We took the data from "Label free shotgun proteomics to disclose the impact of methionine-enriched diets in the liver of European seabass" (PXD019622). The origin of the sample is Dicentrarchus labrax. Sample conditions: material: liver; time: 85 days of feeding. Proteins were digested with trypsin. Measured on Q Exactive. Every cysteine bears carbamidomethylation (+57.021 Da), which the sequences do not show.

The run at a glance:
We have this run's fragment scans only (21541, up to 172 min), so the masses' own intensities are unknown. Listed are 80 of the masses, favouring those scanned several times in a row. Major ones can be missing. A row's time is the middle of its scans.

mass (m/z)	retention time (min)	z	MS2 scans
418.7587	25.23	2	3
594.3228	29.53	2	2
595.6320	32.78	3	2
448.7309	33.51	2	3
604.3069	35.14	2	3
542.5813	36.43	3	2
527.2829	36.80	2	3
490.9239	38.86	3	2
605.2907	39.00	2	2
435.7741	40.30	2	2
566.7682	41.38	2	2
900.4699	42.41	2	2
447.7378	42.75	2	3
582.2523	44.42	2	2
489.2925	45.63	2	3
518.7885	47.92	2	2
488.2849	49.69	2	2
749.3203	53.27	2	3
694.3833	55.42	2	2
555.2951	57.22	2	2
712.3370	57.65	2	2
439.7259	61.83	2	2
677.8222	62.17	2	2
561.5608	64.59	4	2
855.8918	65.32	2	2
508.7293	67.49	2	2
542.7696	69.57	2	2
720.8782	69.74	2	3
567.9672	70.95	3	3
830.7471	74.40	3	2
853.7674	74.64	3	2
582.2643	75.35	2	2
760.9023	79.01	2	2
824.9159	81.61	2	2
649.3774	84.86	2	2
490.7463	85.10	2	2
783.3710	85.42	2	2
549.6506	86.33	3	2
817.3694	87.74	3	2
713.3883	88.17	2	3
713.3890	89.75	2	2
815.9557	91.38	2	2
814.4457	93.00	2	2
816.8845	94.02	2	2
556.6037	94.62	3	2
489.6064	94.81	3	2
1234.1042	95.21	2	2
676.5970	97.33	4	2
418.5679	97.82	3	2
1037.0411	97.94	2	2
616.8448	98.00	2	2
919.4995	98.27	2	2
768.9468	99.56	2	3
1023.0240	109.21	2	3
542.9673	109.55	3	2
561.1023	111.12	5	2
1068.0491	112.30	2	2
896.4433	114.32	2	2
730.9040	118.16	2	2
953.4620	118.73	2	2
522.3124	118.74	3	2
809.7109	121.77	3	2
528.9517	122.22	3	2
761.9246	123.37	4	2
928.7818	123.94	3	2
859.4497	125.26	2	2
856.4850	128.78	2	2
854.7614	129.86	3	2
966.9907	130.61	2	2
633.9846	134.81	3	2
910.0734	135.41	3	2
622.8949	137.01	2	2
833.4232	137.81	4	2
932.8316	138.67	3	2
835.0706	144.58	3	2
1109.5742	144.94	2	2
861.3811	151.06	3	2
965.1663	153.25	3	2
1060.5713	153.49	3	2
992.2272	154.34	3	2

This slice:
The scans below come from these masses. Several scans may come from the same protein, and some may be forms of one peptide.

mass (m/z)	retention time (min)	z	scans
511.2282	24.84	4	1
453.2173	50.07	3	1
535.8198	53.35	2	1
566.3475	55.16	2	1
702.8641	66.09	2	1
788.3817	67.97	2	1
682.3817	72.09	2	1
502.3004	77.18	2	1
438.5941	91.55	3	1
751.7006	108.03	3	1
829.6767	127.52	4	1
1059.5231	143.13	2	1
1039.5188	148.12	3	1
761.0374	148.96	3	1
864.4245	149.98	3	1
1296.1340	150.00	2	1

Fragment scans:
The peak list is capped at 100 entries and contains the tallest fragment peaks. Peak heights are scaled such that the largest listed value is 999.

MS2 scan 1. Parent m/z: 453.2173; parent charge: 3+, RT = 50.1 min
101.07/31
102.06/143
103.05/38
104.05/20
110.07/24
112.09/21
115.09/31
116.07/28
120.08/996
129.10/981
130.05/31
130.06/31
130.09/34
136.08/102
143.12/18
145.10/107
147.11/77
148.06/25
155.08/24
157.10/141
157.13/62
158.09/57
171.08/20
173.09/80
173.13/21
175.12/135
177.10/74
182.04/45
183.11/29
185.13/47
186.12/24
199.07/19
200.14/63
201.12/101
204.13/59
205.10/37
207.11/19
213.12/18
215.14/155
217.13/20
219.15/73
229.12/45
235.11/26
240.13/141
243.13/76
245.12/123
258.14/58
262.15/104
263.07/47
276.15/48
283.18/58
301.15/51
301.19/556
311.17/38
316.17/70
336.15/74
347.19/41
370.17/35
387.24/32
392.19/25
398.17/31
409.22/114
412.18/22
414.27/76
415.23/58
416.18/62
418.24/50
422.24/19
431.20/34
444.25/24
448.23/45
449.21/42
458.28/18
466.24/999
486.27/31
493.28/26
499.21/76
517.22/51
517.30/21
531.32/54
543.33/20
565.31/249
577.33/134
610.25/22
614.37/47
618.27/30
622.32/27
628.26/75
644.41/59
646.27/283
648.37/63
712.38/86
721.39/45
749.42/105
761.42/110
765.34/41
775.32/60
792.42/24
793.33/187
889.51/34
Peptide candidates:
  KGDDTEFVGFSR 99%
Source protein: Elongation factor Tu (tufm, A0A8P4GFF2)
Fragment matches: 175.12 -> y1, 262.15 -> y2, 409.22 -> y3, 466.24 -> y4, 565.31 -> y5, 712.38 -> y6, 186.12 -> b2, 301.15 -> b3, 416.18 -> b4, 517.22 -> b5, 646.27 -> b6, 793.33 -> b7, 158.09 -> y1-17, 245.12 -> y2-17, 392.19 -> y3-17, 448.23 -> y4-18, 449.21 -> y4-17, 398.17 -> b4-18, 499.21 -> b5-18, 628.26 -> b6-18, 775.32 -> b7-18, 618.27 -> a6, 765.34 -> a7, 129.10 -> int VG-28, 157.10 -> int VG, 177.10 -> int GF-28, 205.10 -> int GF, 207.11 -> int FS-28, 235.11 -> int FS, 102.06 -> Imm-E, 112.09 -> Imm-R-17, 120.08 -> Imm-F
Further peaks fit a co-eluting peptide: IEVEKPFAVAKE, charge 3, m/z 453.92; its peaks: 148.06 -> y1, 243.13 -> b2, 276.15 -> y2, 347.19 -> y3, 517.30 -> y5, 761.42 -> y7, 889.51 -> y8

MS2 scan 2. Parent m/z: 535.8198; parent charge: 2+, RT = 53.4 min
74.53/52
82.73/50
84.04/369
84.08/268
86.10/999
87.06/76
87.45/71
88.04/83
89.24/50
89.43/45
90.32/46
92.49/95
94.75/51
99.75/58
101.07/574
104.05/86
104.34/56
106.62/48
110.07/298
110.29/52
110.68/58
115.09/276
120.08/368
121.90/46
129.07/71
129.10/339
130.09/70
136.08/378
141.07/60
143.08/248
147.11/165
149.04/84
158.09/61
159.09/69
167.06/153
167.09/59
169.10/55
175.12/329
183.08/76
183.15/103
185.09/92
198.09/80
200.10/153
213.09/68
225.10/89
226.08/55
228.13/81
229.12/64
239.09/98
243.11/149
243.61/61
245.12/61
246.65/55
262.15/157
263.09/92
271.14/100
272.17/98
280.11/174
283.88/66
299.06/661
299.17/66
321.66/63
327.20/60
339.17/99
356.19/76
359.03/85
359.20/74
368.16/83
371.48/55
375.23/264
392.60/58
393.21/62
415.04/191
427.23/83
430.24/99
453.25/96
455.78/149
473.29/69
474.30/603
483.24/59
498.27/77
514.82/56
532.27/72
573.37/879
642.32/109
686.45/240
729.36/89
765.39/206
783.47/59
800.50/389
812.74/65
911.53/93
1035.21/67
Peptide candidates:
  AAQNLVVLSR 99%
Source protein: Unc-45 myosin chaperone A (unc45a, A0A8C4F2L0)
Fragment matches: 175.12 -> y1, 262.15 -> y2, 375.23 -> y3, 474.30 -> y4, 573.37 -> y5, 686.45 -> y6, 800.50 -> y7, 143.08 -> b2, 271.14 -> b3, 498.27 -> b5, 158.09 -> y1-17, 245.12 -> y2-17, 783.47 -> y7-17, 911.53 -> y8-17, 455.78 -> y8-18^2, 368.16 -> b4-17, 115.09 -> a2, 327.20 -> int NLV, 356.19 -> int QNL, 427.23 -> int AQNL, 84.04 -> Imm-Q-17, 86.10 -> Imm-L/I, 87.06 -> Imm-N, 101.07 -> Imm-Q

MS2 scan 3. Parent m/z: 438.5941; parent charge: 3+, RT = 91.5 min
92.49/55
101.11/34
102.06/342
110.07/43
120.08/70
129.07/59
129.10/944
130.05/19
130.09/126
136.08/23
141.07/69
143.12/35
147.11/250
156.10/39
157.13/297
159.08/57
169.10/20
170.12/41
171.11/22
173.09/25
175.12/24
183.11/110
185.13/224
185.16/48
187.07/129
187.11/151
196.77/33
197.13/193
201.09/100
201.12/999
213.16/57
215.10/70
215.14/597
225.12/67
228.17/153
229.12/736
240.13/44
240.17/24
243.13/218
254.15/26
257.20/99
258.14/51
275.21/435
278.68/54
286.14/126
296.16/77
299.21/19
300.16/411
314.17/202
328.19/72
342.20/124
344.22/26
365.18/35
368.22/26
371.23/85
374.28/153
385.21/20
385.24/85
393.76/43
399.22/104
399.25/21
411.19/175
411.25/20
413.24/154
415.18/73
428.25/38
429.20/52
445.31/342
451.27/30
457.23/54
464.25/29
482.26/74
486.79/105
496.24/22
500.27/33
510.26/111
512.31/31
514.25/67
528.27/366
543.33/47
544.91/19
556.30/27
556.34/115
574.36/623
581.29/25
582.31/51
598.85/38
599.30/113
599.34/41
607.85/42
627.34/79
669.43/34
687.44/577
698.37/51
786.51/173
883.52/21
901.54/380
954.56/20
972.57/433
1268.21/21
Peptide candidates:
  EGLEGLVLKDLK 90%
Source protein: DNA ligase (lig3, A0A8C4HKV2)
Fragment matches: 147.11 -> y1, 187.07 -> b2, 300.16 -> b3, 429.20 -> b4, 599.30 -> b6, 698.37 -> b7, 129.10 -> y1-18, 130.09 -> y1-17, 411.19 -> b4-18, 581.29 -> b6-18, 102.06 -> a1, 159.08 -> a2, 101.11 -> Imm-K

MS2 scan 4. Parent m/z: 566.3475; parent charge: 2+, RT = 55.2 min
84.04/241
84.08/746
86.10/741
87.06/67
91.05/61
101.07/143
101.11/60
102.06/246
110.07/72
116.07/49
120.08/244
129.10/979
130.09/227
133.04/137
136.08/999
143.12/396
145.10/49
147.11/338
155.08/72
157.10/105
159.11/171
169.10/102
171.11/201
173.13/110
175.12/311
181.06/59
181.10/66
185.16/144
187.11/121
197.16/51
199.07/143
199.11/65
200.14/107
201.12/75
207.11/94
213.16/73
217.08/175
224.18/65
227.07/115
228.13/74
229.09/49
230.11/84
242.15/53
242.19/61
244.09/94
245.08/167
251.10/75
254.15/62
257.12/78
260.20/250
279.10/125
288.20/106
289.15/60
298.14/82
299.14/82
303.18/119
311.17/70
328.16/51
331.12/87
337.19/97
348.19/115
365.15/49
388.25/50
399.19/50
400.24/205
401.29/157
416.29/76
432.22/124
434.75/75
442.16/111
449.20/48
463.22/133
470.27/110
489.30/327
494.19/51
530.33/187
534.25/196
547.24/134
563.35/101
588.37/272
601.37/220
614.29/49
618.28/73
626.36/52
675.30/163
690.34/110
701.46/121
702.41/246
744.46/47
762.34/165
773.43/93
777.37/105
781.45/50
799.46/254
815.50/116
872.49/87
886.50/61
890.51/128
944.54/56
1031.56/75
Peptide candidates:
  KINNVFGVIK 99%
Source protein: Transferrin receptor protein 1 (A0A8C4GG21)
Fragment matches: 147.11 -> y1, 260.20 -> y2, 416.29 -> y4, 563.35 -> y5, 890.51 -> y8, 242.19 -> b2, 470.27 -> b4, 773.43 -> b7, 872.49 -> b8, 129.10 -> y1-18, 130.09 -> y1-17, 224.18 -> b2-18, 101.11 -> a1, 84.08 -> Imm-K-17, 86.10 -> Imm-L/I, 87.06 -> Imm-N, 120.08 -> Imm-F

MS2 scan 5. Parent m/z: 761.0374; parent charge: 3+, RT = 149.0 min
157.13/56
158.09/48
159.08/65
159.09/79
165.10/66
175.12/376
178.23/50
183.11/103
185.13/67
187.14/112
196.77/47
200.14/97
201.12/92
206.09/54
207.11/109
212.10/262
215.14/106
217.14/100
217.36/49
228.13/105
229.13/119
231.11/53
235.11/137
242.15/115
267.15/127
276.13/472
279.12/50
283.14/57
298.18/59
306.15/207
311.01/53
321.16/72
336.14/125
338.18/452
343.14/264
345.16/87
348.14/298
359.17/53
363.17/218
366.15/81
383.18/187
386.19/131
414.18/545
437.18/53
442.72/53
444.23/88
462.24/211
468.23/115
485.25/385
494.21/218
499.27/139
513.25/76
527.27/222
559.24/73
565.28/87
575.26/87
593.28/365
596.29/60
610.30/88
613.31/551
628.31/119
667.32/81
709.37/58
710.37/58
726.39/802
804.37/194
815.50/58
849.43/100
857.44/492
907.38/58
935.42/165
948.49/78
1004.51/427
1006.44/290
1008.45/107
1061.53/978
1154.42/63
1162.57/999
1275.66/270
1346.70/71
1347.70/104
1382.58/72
Peptide candidates:
  MSFQVPGGMAITGFMLQFYR 99%
Source protein: Sidoreflexin (sfxn2, A0A8C4INY6)
Fragment matches: 175.12 -> y1, 338.18 -> y2, 485.25 -> y3, 613.31 -> y4, 726.39 -> y5, 857.44 -> y6, 1004.51 -> y7, 1061.53 -> y8, 1162.57 -> y9, 1275.66 -> y10, 1346.70 -> y11, 366.15 -> b3, 494.21 -> b4, 593.28 -> b5, 804.37 -> b8, 935.42 -> b9, 158.09 -> y1-17, 321.16 -> y2-17, 468.23 -> y3-17, 596.29 -> y4-17, 709.37 -> y5-17, 348.14 -> b3-18, 575.26 -> b5-18, 565.28 -> a5, 157.13 -> int AI-28, 159.08 -> int TG, 185.13 -> int AI, 187.14 -> int IT-28, 200.14 -> int QV-28, 207.11 -> int SF-28, 212.10 -> int PGG, 215.14 -> int IT, 228.13 -> int QV, 235.11 -> int SF, 242.15 -> int LQ, 276.13 -> int FQ, 279.12 -> int FM, 306.15 -> int TGF, 336.14 -> int GFM, 343.14 -> int PGGM, 345.16 -> int SFQ-18, 363.17 -> int SFQ, 414.18 -> int PGGMA, 437.18 -> int TGFM, 462.24 -> int SFQV, 527.27 -> int PGGMAI, 1347.70 -> y11 iso1

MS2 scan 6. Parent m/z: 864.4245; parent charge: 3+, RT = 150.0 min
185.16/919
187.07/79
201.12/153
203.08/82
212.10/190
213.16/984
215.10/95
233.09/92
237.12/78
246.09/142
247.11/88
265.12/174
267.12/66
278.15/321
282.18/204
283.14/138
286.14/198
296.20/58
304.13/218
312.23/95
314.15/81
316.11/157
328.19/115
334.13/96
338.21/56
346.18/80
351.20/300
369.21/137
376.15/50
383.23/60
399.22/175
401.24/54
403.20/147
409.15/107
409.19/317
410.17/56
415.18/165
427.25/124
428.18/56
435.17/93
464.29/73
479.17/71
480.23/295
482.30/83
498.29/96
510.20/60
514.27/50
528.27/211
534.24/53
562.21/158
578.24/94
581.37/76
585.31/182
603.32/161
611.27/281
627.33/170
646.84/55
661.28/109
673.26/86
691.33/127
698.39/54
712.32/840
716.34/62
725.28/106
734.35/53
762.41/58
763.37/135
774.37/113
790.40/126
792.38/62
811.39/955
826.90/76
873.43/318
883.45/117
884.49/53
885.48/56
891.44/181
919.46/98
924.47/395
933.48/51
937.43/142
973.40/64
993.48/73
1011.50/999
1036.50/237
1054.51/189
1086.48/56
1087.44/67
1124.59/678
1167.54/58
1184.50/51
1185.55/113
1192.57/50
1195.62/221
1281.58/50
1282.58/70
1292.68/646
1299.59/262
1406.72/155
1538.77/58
Peptide candidates:
  VLVDAEYTYMNPALSLVTMAMMK 99%
Source protein: Proline dehydrogenase (PRODH2, E6ZH40)
Fragment matches: 278.15 -> y2, 409.19 -> y3, 480.23 -> y4, 611.27 -> y5, 712.32 -> y6, 811.39 -> y7, 924.47 -> y8, 1011.50 -> y9, 1124.59 -> y10, 1195.62 -> y11, 1292.68 -> y12, 646.84 -> y12^2, 1406.72 -> y13, 213.16 -> b2, 312.23 -> b3, 427.25 -> b4, 498.29 -> b5, 627.33 -> b6, 790.40 -> b7, 891.44 -> b8, 1054.51 -> b9, 1185.55 -> b10, 1299.59 -> b11, 993.48 -> y9-18, 873.43 -> b8-18, 1036.50 -> b9-18, 1167.54 -> b10-18, 1281.58 -> b11-18, 185.16 -> a2, 762.41 -> a7, 187.07 -> int DA, 201.12 -> int LS, 203.08 -> int MA, 212.10 -> int NP, 215.10 -> int VD, 233.09 -> int TM, 237.12 -> int YT-28, 246.09 -> int MN, 247.11 -> int YT-18, 265.12 -> int YT, 282.18 -> int PAL, 283.14 -> int NPA, 286.14 -> int VDA, 304.13 -> int TMA, 316.11 -> int DAE, 328.19 -> int LVD, 334.13 -> int MAM, 369.21 -> int PALS, 399.22 -> int LVDA, 401.24 -> int SLVT, 403.20 -> int VTMA, 409.15 -> int YMN, 410.17 -> int YTY-18, 415.18 -> int VDAE, 428.18 -> int YTY, 435.17 -> int TMAM, 479.17 -> int DAEY, 482.30 -> int PALSL, 510.20 -> int TYMN, 581.37 -> int PALSLV, 1282.58 -> b11-18 iso1

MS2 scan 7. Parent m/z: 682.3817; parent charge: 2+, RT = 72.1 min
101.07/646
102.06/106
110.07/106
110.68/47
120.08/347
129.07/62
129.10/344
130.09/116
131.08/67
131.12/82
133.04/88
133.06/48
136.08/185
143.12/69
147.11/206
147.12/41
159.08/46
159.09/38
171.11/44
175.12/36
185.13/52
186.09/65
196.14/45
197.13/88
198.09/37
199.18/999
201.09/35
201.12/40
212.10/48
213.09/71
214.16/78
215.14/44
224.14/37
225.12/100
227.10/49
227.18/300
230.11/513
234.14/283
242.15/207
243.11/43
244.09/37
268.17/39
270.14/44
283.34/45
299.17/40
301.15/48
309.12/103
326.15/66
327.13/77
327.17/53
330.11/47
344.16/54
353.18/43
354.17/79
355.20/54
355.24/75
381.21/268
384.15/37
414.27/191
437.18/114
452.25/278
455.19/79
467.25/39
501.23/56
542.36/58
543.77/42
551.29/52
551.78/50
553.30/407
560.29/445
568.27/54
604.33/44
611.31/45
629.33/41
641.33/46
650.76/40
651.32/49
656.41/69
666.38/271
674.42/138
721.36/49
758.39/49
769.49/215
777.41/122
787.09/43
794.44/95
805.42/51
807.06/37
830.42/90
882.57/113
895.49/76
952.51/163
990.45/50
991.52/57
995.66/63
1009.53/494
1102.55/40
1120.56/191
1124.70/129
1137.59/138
Peptide candidates:
  LLQGGTQLTAFSK 99%
Source protein: Ig-like domain-containing protein (A0A8P4GFT7)
Fragment matches: 147.11 -> y1, 234.14 -> y2, 381.21 -> y3, 452.25 -> y4, 553.30 -> y5, 666.38 -> y6, 794.44 -> y7, 895.49 -> y8, 952.51 -> y9, 1009.53 -> y10, 1137.59 -> y11, 227.18 -> b2, 355.24 -> b3, 129.10 -> y1-18, 130.09 -> y1-17, 777.41 -> y7-17, 991.52 -> y10-18, 1120.56 -> y11-17, 560.29 -> y11-18^2, 199.18 -> a2, 131.08 -> int GT-28, 159.08 -> int GT, 186.09 -> int QG, 197.13 -> int LT-18, 212.10 -> int TQ-18, 214.16 -> int LQ-28, 215.14 -> int LT, 230.11 -> int TQ, 242.15 -> int LQ, 243.11 -> int QGG, 299.17 -> int LQG, 344.16 -> int QGGT, 101.07 -> Imm-Q, 120.08 -> Imm-F

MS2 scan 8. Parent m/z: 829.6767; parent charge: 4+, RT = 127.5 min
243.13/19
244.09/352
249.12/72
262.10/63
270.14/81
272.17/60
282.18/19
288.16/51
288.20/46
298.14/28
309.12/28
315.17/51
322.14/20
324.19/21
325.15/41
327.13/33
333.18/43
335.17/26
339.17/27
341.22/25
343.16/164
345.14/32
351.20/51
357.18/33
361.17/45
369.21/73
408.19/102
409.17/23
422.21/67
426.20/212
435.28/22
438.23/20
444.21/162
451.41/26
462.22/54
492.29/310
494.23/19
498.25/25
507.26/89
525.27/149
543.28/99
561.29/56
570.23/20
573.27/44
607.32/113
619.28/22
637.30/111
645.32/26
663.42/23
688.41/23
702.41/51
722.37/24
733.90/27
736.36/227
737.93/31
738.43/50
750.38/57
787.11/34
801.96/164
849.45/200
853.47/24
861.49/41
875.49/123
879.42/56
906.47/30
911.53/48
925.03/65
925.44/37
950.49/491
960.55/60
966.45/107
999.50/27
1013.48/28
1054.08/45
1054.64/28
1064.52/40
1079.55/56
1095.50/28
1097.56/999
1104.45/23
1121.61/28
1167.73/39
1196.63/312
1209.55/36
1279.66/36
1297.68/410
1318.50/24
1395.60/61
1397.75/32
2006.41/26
Peptide candidates:
  RGFSLLLRPTVYAQFVAGENESEISQSMGK via the M+1 peak 90%
Source protein: Proline dehydrogenase (PRODH2, E6ZH40)
Fragment matches: 335.17 -> y3, 422.21 -> y4, 637.30 -> y6, 750.38 -> y7, 879.42 -> y8, 966.45 -> y9, 1095.50 -> y10, 1209.55 -> y11, 1395.60 -> y13, 702.41 -> b12^2, 737.93 -> b13^2, 492.29 -> b13^3, 801.96 -> b14^2, 875.49 -> b15^2, 925.03 -> b16^2, 960.55 -> b17^2, 619.28 -> y6-18, 738.43 -> b13^2 iso1

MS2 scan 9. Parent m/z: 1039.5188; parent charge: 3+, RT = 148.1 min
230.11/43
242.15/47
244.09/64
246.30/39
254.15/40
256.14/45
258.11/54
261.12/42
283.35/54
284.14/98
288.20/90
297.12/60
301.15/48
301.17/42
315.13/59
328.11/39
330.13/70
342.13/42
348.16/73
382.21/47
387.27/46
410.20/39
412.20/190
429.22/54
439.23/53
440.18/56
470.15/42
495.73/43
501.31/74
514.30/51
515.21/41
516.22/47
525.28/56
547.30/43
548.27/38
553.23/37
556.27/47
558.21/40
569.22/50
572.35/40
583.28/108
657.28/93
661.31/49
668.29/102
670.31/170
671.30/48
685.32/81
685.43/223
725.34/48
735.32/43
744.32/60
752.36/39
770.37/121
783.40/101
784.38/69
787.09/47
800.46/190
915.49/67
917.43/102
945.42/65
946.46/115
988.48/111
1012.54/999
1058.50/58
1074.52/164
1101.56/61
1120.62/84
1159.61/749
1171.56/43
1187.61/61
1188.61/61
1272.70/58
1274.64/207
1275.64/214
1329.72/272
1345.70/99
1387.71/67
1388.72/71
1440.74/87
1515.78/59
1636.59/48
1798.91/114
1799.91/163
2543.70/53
Peptide candidates:
  VDDAQQLFALSAAAEEQGIFPDDLANVIR 99%
Source protein: a variant or close relative of Guanine nucleotide-binding protein G(i) subunit alpha-2 (LOC127371272, A0A8C4FFE8)
Fragment matches: 288.20 -> y2, 387.27 -> y3, 501.31 -> y4, 572.35 -> y5, 685.43 -> y6, 800.46 -> y7, 915.49 -> y8, 1012.54 -> y9, 1159.61 -> y10, 1272.70 -> y11, 1329.72 -> y12, 330.13 -> b3, 657.28 -> b6, 770.37 -> b7, 917.43 -> b8, 988.48 -> b9, 1101.56 -> b10, 1440.74 -> y13-17, 752.36 -> b7-18, 1171.56 -> b11-17, 230.11 -> int SAA, 242.15 -> int QL, 258.11 -> int EQ, 301.15 -> int SAAA, 315.13 -> int DAQ, 328.11 -> int PDD

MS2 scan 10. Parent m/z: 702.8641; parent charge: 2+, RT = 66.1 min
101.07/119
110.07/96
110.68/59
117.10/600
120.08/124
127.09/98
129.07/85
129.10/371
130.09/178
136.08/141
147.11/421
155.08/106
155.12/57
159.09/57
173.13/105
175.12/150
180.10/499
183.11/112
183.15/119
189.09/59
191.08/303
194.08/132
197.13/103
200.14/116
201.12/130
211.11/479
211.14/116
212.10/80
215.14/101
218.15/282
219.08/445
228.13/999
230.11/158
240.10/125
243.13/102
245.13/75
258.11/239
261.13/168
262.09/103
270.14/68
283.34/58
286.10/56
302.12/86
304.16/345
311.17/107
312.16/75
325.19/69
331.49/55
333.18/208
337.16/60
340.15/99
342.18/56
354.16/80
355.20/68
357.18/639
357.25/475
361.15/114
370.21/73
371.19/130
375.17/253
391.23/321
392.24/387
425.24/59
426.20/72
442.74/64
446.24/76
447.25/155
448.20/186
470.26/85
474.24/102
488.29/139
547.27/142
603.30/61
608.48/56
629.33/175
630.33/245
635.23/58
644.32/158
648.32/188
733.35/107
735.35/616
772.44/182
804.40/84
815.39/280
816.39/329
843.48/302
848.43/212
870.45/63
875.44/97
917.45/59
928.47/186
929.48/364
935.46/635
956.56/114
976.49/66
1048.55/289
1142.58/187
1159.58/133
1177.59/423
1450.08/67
Peptide candidates:
  VQELSISTVDDAK 99%
Source protein: Hsp90 co-chaperone Cdc37 (A0A8C4HT40)
Fragment matches: 147.11 -> y1, 218.15 -> y2, 333.18 -> y3, 448.20 -> y4, 547.27 -> y5, 648.32 -> y6, 735.35 -> y7, 848.43 -> y8, 935.46 -> y9, 1048.55 -> y10, 1177.59 -> y11, 228.13 -> b2, 357.18 -> b3, 470.26 -> b4, 129.10 -> y1-18, 130.09 -> y1-17, 201.12 -> y2-17, 917.45 -> y9-18, 1159.58 -> y11-18, 644.32 -> y12-18^2, 211.11 -> b2-17, 340.15 -> b3-17, 200.14 -> a2, 371.19 -> int QEL, 101.07 -> Imm-Q
Further peaks fit a co-eluting peptide: IM(+15.99)NVIGEPIDER, charge 2, m/z 701.36; its peaks: 175.12 -> y1, 261.13 -> b2, 304.16 -> y2, 375.17 -> b3, 474.24 -> b4, 629.33 -> y5, 815.39 -> y7, 928.47 -> y8

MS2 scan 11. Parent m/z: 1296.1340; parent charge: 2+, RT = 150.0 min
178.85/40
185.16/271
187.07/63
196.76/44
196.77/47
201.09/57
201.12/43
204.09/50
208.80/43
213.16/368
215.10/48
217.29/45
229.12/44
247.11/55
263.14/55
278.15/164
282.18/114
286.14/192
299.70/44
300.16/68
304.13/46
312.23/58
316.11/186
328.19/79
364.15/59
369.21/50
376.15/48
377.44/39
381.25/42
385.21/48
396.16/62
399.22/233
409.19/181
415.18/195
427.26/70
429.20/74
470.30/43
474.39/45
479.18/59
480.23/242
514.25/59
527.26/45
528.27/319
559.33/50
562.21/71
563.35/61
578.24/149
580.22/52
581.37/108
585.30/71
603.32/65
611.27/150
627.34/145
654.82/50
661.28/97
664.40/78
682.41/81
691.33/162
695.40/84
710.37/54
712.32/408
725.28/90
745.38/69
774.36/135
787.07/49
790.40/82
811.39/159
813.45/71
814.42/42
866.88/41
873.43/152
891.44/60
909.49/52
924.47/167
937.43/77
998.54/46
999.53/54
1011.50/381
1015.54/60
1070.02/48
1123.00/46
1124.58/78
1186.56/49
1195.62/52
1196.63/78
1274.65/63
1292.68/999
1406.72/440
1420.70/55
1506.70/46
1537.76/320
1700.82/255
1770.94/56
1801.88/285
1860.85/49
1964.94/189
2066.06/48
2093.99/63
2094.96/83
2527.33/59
Same neutral mass as scan 6, in a different charge state and at about the same time. The peaks in common include that scan's y6, y7, y8, y9, y10, y11, y12 and y13.
Peptide candidates:
  VLVDAEYTYMNPALSLVTMAMMK 99%
Source protein: Proline dehydrogenase (PRODH2, E6ZH40)
Fragment matches: 278.15 -> y2, 409.19 -> y3, 480.23 -> y4, 611.27 -> y5, 712.32 -> y6, 811.39 -> y7, 924.47 -> y8, 1011.50 -> y9, 1124.58 -> y10, 1195.62 -> y11, 1292.68 -> y12, 1406.72 -> y13, 1537.76 -> y14, 1700.82 -> y15, 1801.88 -> y16, 1964.94 -> y17, 2093.99 -> y18, 213.16 -> b2, 312.23 -> b3, 427.26 -> b4, 627.34 -> b6, 790.40 -> b7, 891.44 -> b8, 873.43 -> b8-18, 185.16 -> a2, 187.07 -> int DA, 201.09 -> int AE, 201.12 -> int LS, 215.10 -> int VD, 282.18 -> int PAL, 286.14 -> int VDA, 304.13 -> int TMA, 316.11 -> int DAE, 328.19 -> int LVD, 364.15 -> int AEY, 369.21 -> int PALS, 396.16 -> int TYM, 399.22 -> int LVDA, 415.18 -> int VDAE, 479.18 -> int DAEY, 581.37 -> int PALSLV

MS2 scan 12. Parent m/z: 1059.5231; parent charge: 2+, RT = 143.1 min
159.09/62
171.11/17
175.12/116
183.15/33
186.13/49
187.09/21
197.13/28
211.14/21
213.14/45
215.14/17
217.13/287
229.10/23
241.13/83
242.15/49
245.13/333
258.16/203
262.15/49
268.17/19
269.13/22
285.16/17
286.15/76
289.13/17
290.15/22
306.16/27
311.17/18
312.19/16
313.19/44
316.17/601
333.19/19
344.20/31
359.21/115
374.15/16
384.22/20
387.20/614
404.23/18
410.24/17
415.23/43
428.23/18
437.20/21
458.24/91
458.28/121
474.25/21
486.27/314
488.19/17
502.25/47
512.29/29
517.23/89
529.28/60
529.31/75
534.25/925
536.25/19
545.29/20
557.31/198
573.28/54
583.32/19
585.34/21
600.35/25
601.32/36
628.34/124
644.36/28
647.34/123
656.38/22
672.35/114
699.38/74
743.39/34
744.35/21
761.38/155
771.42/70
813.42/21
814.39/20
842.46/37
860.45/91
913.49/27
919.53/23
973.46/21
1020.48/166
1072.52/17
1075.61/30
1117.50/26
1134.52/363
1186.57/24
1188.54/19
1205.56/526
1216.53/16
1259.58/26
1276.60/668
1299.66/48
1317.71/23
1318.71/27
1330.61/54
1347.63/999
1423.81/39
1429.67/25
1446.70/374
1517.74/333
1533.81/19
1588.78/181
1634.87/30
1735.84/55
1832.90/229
Peptide candidates:
  WVPFAAVAAANCVNIPMMR 99%
Source protein: Sidoreflexin (sfxn2, A0A8C4INY6)
Fragment matches: 175.12 -> y1, 306.16 -> y2, 437.20 -> y3, 534.25 -> y4, 647.34 -> y5, 761.38 -> y6, 860.45 -> y7, 1020.48 -> y8, 1134.52 -> y9, 1205.56 -> y10, 1276.60 -> y11, 1347.63 -> y12, 1446.70 -> y13, 1517.74 -> y14, 1588.78 -> y15, 1735.84 -> y16, 1832.90 -> y17, 286.15 -> b2, 601.32 -> b5, 672.35 -> b6, 771.42 -> b7, 842.46 -> b8, 913.49 -> b9, 289.13 -> y2-17, 517.23 -> y4-17, 744.35 -> y6-17, 1117.50 -> y9-17, 1188.54 -> y10-17, 1259.58 -> y11-17, 1330.61 -> y12-17, 1429.67 -> y13-17, 258.16 -> a2, 644.36 -> a6, 171.11 -> int AV, 183.15 -> int IP-28, 197.13 -> int VP, 211.14 -> int IP, 217.13 -> int PF-28, 229.10 -> int PM, 242.15 -> int AAV, 245.13 -> int PF, 290.15 -> int FAA, 313.19 -> int AAVA, 316.17 -> int PFA, 344.20 -> int VPF, 374.15 -> int NCV, 387.20 -> int PFAA, 415.23 -> int VPFA, 486.27 -> int PFAAV, 488.19 -> int NCVN, 557.31 -> int PFAAVA, 159.09 -> Imm-W

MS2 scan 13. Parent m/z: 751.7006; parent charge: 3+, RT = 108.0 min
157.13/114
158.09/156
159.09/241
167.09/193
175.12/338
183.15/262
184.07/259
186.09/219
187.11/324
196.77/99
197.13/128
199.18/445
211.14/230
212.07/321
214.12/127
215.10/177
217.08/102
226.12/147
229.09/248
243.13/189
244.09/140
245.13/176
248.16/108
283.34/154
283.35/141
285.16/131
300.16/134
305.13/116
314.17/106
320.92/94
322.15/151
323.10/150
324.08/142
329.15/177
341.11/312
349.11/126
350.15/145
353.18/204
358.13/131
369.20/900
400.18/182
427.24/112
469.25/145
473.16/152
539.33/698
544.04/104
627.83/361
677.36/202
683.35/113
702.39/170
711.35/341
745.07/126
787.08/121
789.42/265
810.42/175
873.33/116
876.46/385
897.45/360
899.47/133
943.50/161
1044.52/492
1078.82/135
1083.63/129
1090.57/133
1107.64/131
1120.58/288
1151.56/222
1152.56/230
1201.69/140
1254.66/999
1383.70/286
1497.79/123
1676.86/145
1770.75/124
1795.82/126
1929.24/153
Peptide candidates: unidentified

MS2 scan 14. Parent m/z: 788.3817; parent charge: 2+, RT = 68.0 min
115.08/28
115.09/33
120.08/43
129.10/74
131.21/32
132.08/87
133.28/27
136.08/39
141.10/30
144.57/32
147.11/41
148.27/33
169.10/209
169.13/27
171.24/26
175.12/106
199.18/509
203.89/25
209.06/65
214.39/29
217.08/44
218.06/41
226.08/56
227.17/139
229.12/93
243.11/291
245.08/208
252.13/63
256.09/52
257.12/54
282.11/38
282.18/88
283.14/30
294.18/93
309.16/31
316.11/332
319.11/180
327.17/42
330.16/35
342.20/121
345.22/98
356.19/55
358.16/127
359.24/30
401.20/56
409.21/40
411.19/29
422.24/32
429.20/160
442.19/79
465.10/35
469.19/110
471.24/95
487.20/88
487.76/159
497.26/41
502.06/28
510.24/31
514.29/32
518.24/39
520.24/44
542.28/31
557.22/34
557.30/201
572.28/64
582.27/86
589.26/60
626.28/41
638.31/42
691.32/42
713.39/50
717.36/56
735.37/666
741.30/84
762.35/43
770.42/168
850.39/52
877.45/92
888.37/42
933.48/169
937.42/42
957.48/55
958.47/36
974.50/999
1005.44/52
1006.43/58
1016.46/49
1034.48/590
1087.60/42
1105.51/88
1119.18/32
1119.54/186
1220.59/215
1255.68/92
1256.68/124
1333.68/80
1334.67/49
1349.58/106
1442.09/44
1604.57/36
Peptide candidates:
  IIDEAPSDPTQDFK 99%
Source protein: Ubiquitin carboxyl-terminal hydrolase (A0A8C4E3Q0)
Fragment matches: 147.11 -> y1, 294.18 -> y2, 409.21 -> y3, 638.31 -> y5, 735.37 -> y6, 850.39 -> y7, 937.42 -> y8, 1034.48 -> y9, 1105.51 -> y10, 1349.58 -> y12, 227.17 -> b2, 342.20 -> b3, 471.24 -> b4, 542.28 -> b5, 129.10 -> y1-18, 520.24 -> y4-17, 717.36 -> y6-18, 1016.46 -> y9-18, 199.18 -> a2, 514.29 -> a5, 309.16 -> int PTQ-18, 316.11 -> int DEA, 327.17 -> int PTQ, 358.16 -> int IDE, 429.20 -> int IDEA, 442.19 -> int DPTQ, 589.26 -> int PTQDF, 626.28 -> int PSDPTQ, 120.08 -> Imm-F

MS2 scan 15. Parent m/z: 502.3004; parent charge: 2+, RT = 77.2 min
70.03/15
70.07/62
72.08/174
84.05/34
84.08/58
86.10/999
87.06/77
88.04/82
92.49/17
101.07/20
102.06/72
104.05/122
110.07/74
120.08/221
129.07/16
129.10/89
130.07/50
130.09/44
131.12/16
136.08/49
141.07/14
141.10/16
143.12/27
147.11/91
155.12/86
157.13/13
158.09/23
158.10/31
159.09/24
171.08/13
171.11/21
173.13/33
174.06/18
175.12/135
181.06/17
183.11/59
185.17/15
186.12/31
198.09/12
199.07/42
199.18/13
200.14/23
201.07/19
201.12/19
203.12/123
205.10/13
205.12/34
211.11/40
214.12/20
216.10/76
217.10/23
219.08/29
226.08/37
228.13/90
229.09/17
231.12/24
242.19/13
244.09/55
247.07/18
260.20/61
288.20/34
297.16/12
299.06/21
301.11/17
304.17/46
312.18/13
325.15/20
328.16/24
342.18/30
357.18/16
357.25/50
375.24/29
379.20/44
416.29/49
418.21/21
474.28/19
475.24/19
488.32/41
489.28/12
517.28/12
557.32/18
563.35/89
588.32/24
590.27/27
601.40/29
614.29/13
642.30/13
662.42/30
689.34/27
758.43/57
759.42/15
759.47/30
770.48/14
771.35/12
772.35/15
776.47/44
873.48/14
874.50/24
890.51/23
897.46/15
Compared with scan 4, this peptide measures about 128.09 Da lighter. Shared peaks include scan 4's y1, y2, y4, y5 and y8. Moved by the same mass: that scan's b4 to 342.18 (b3 here).
Peptide candidates:
  INNVFGVIK 99%
Source protein: Transferrin receptor protein 1 (A0A8C4GG21)
Fragment matches: 147.11 -> y1, 260.20 -> y2, 416.29 -> y4, 563.35 -> y5, 662.42 -> y6, 776.47 -> y7, 890.51 -> y8, 228.13 -> b2, 342.18 -> b3, 129.10 -> y1-18, 130.09 -> y1-17, 242.19 -> y2-18, 873.48 -> y8-17, 211.11 -> b2-17, 325.15 -> b3-17, 200.14 -> a2, 186.12 -> int NV-28, 205.10 -> int FG, 214.12 -> int NV, 229.09 -> int NN, 304.17 -> int VFG, 328.16 -> int NNV, 418.21 -> int NVFG, 72.08 -> Imm-V, 84.08 -> Imm-K-17, 86.10 -> Imm-L/I, 87.06 -> Imm-N, 120.08 -> Imm-F
Further peaks fit a co-eluting peptide: MDGTILSIR, charge 2, m/z 503.27; its peaks: 175.12 -> y1, 247.07 -> b2, 288.20 -> y2, 375.24 -> y3, 488.32 -> y4, 601.40 -> y5, 759.47 -> y7, 874.50 -> y8

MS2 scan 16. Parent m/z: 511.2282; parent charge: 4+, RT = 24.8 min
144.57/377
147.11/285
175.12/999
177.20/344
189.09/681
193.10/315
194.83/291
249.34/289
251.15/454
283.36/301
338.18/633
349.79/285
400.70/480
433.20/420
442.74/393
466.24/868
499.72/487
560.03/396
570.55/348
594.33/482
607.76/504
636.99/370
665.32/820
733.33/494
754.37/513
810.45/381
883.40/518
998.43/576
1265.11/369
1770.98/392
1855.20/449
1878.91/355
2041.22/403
Peptide candidates:
  IIHEDGYSEDECKQYR 99%
Source protein: Guanine nucleotide-binding protein G(i) subunit alpha-2 (LOC127371272, A0A8C4FFE8)
Fragment matches: 175.12 -> y1, 338.18 -> y2, 466.24 -> y3, 594.33 -> y4, 754.37 -> y5, 883.40 -> y6, 998.43 -> y7, 499.72 -> y7^2, 607.76 -> y9^2, 665.32 -> b6, 433.20 -> y6-18^2, 251.15 -> int IH

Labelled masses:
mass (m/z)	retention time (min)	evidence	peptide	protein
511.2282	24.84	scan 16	IIHEDGYSEDECKQYR	Guanine nucleotide-binding protein G(i) subunit alpha-2 (A0A8C4FFE8)
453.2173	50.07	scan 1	KGDDTEFVGFSR	tufm
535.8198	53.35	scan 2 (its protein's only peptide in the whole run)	AAQNLVVLSR	unc45a (rests on one peptide)
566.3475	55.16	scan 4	KINNVFGVIK	Transferrin receptor protein 1 (A0A8C4GG21)
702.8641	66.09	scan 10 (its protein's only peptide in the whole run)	VQELSISTVDDAK	Hsp90 co-chaperone Cdc37 (A0A8C4HT40) (rests on one peptide)
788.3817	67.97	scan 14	IIDEAPSDPTQDFK	Ubiquitin carboxyl-terminal hydrolase (A0A8C4E3Q0)
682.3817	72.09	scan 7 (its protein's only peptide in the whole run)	LLQGGTQLTAFSK	Ig-like domain-containing protein (A0A8P4GFT7) (rests on one peptide)
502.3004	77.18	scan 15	INNVFGVIK	Transferrin receptor protein 1 (A0A8C4GG21)
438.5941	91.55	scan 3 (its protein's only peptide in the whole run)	EGLEGLVLKDLK	lig3 (rests on one peptide)
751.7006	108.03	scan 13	unlabelled	-
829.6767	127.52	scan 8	RGFSLLLRPTVYAQFVAGENESEISQSMGK via the M+1 peak	PRODH2
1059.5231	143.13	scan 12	WVPFAAVAAANCVNIPMMR	sfxn2
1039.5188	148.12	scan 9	VDDAQQLFALSAAAEEQGIFPDDLANVIR	a variant or close relative of Guanine nucleotide-binding protein G(i) subunit alpha-2 (A0A8C4FFE8)
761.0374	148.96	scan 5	MSFQVPGGMAITGFMLQFYR	sfxn2
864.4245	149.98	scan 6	VLVDAEYTYMNPALSLVTMAMMK	PRODH2
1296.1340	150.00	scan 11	VLVDAEYTYMNPALSLVTMAMMK	PRODH2

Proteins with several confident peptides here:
- Scans 4 and 15: 2 peptides of Transferrin receptor protein 1 (A0A8C4GG21). These scans cover residues 384-393 of its 770 residues.
- Scans 5 and 12: 2 peptides of Sidoreflexin (sfxn2, A0A8C4INY6). These scans cover residues 90-109 and 176-194 of its 320 residues.
- Scans 6, 8 and 11: 2 peptides of Proline dehydrogenase (PRODH2, E6ZH40). These scans cover residues 89-118 and 242-264 of its 462 residues.
- Scans 9 and 16: 2 peptides of Guanine nucleotide-binding protein G(i) subunit alpha-2 (LOC127371272, A0A8C4FFE8) or of its close relatives.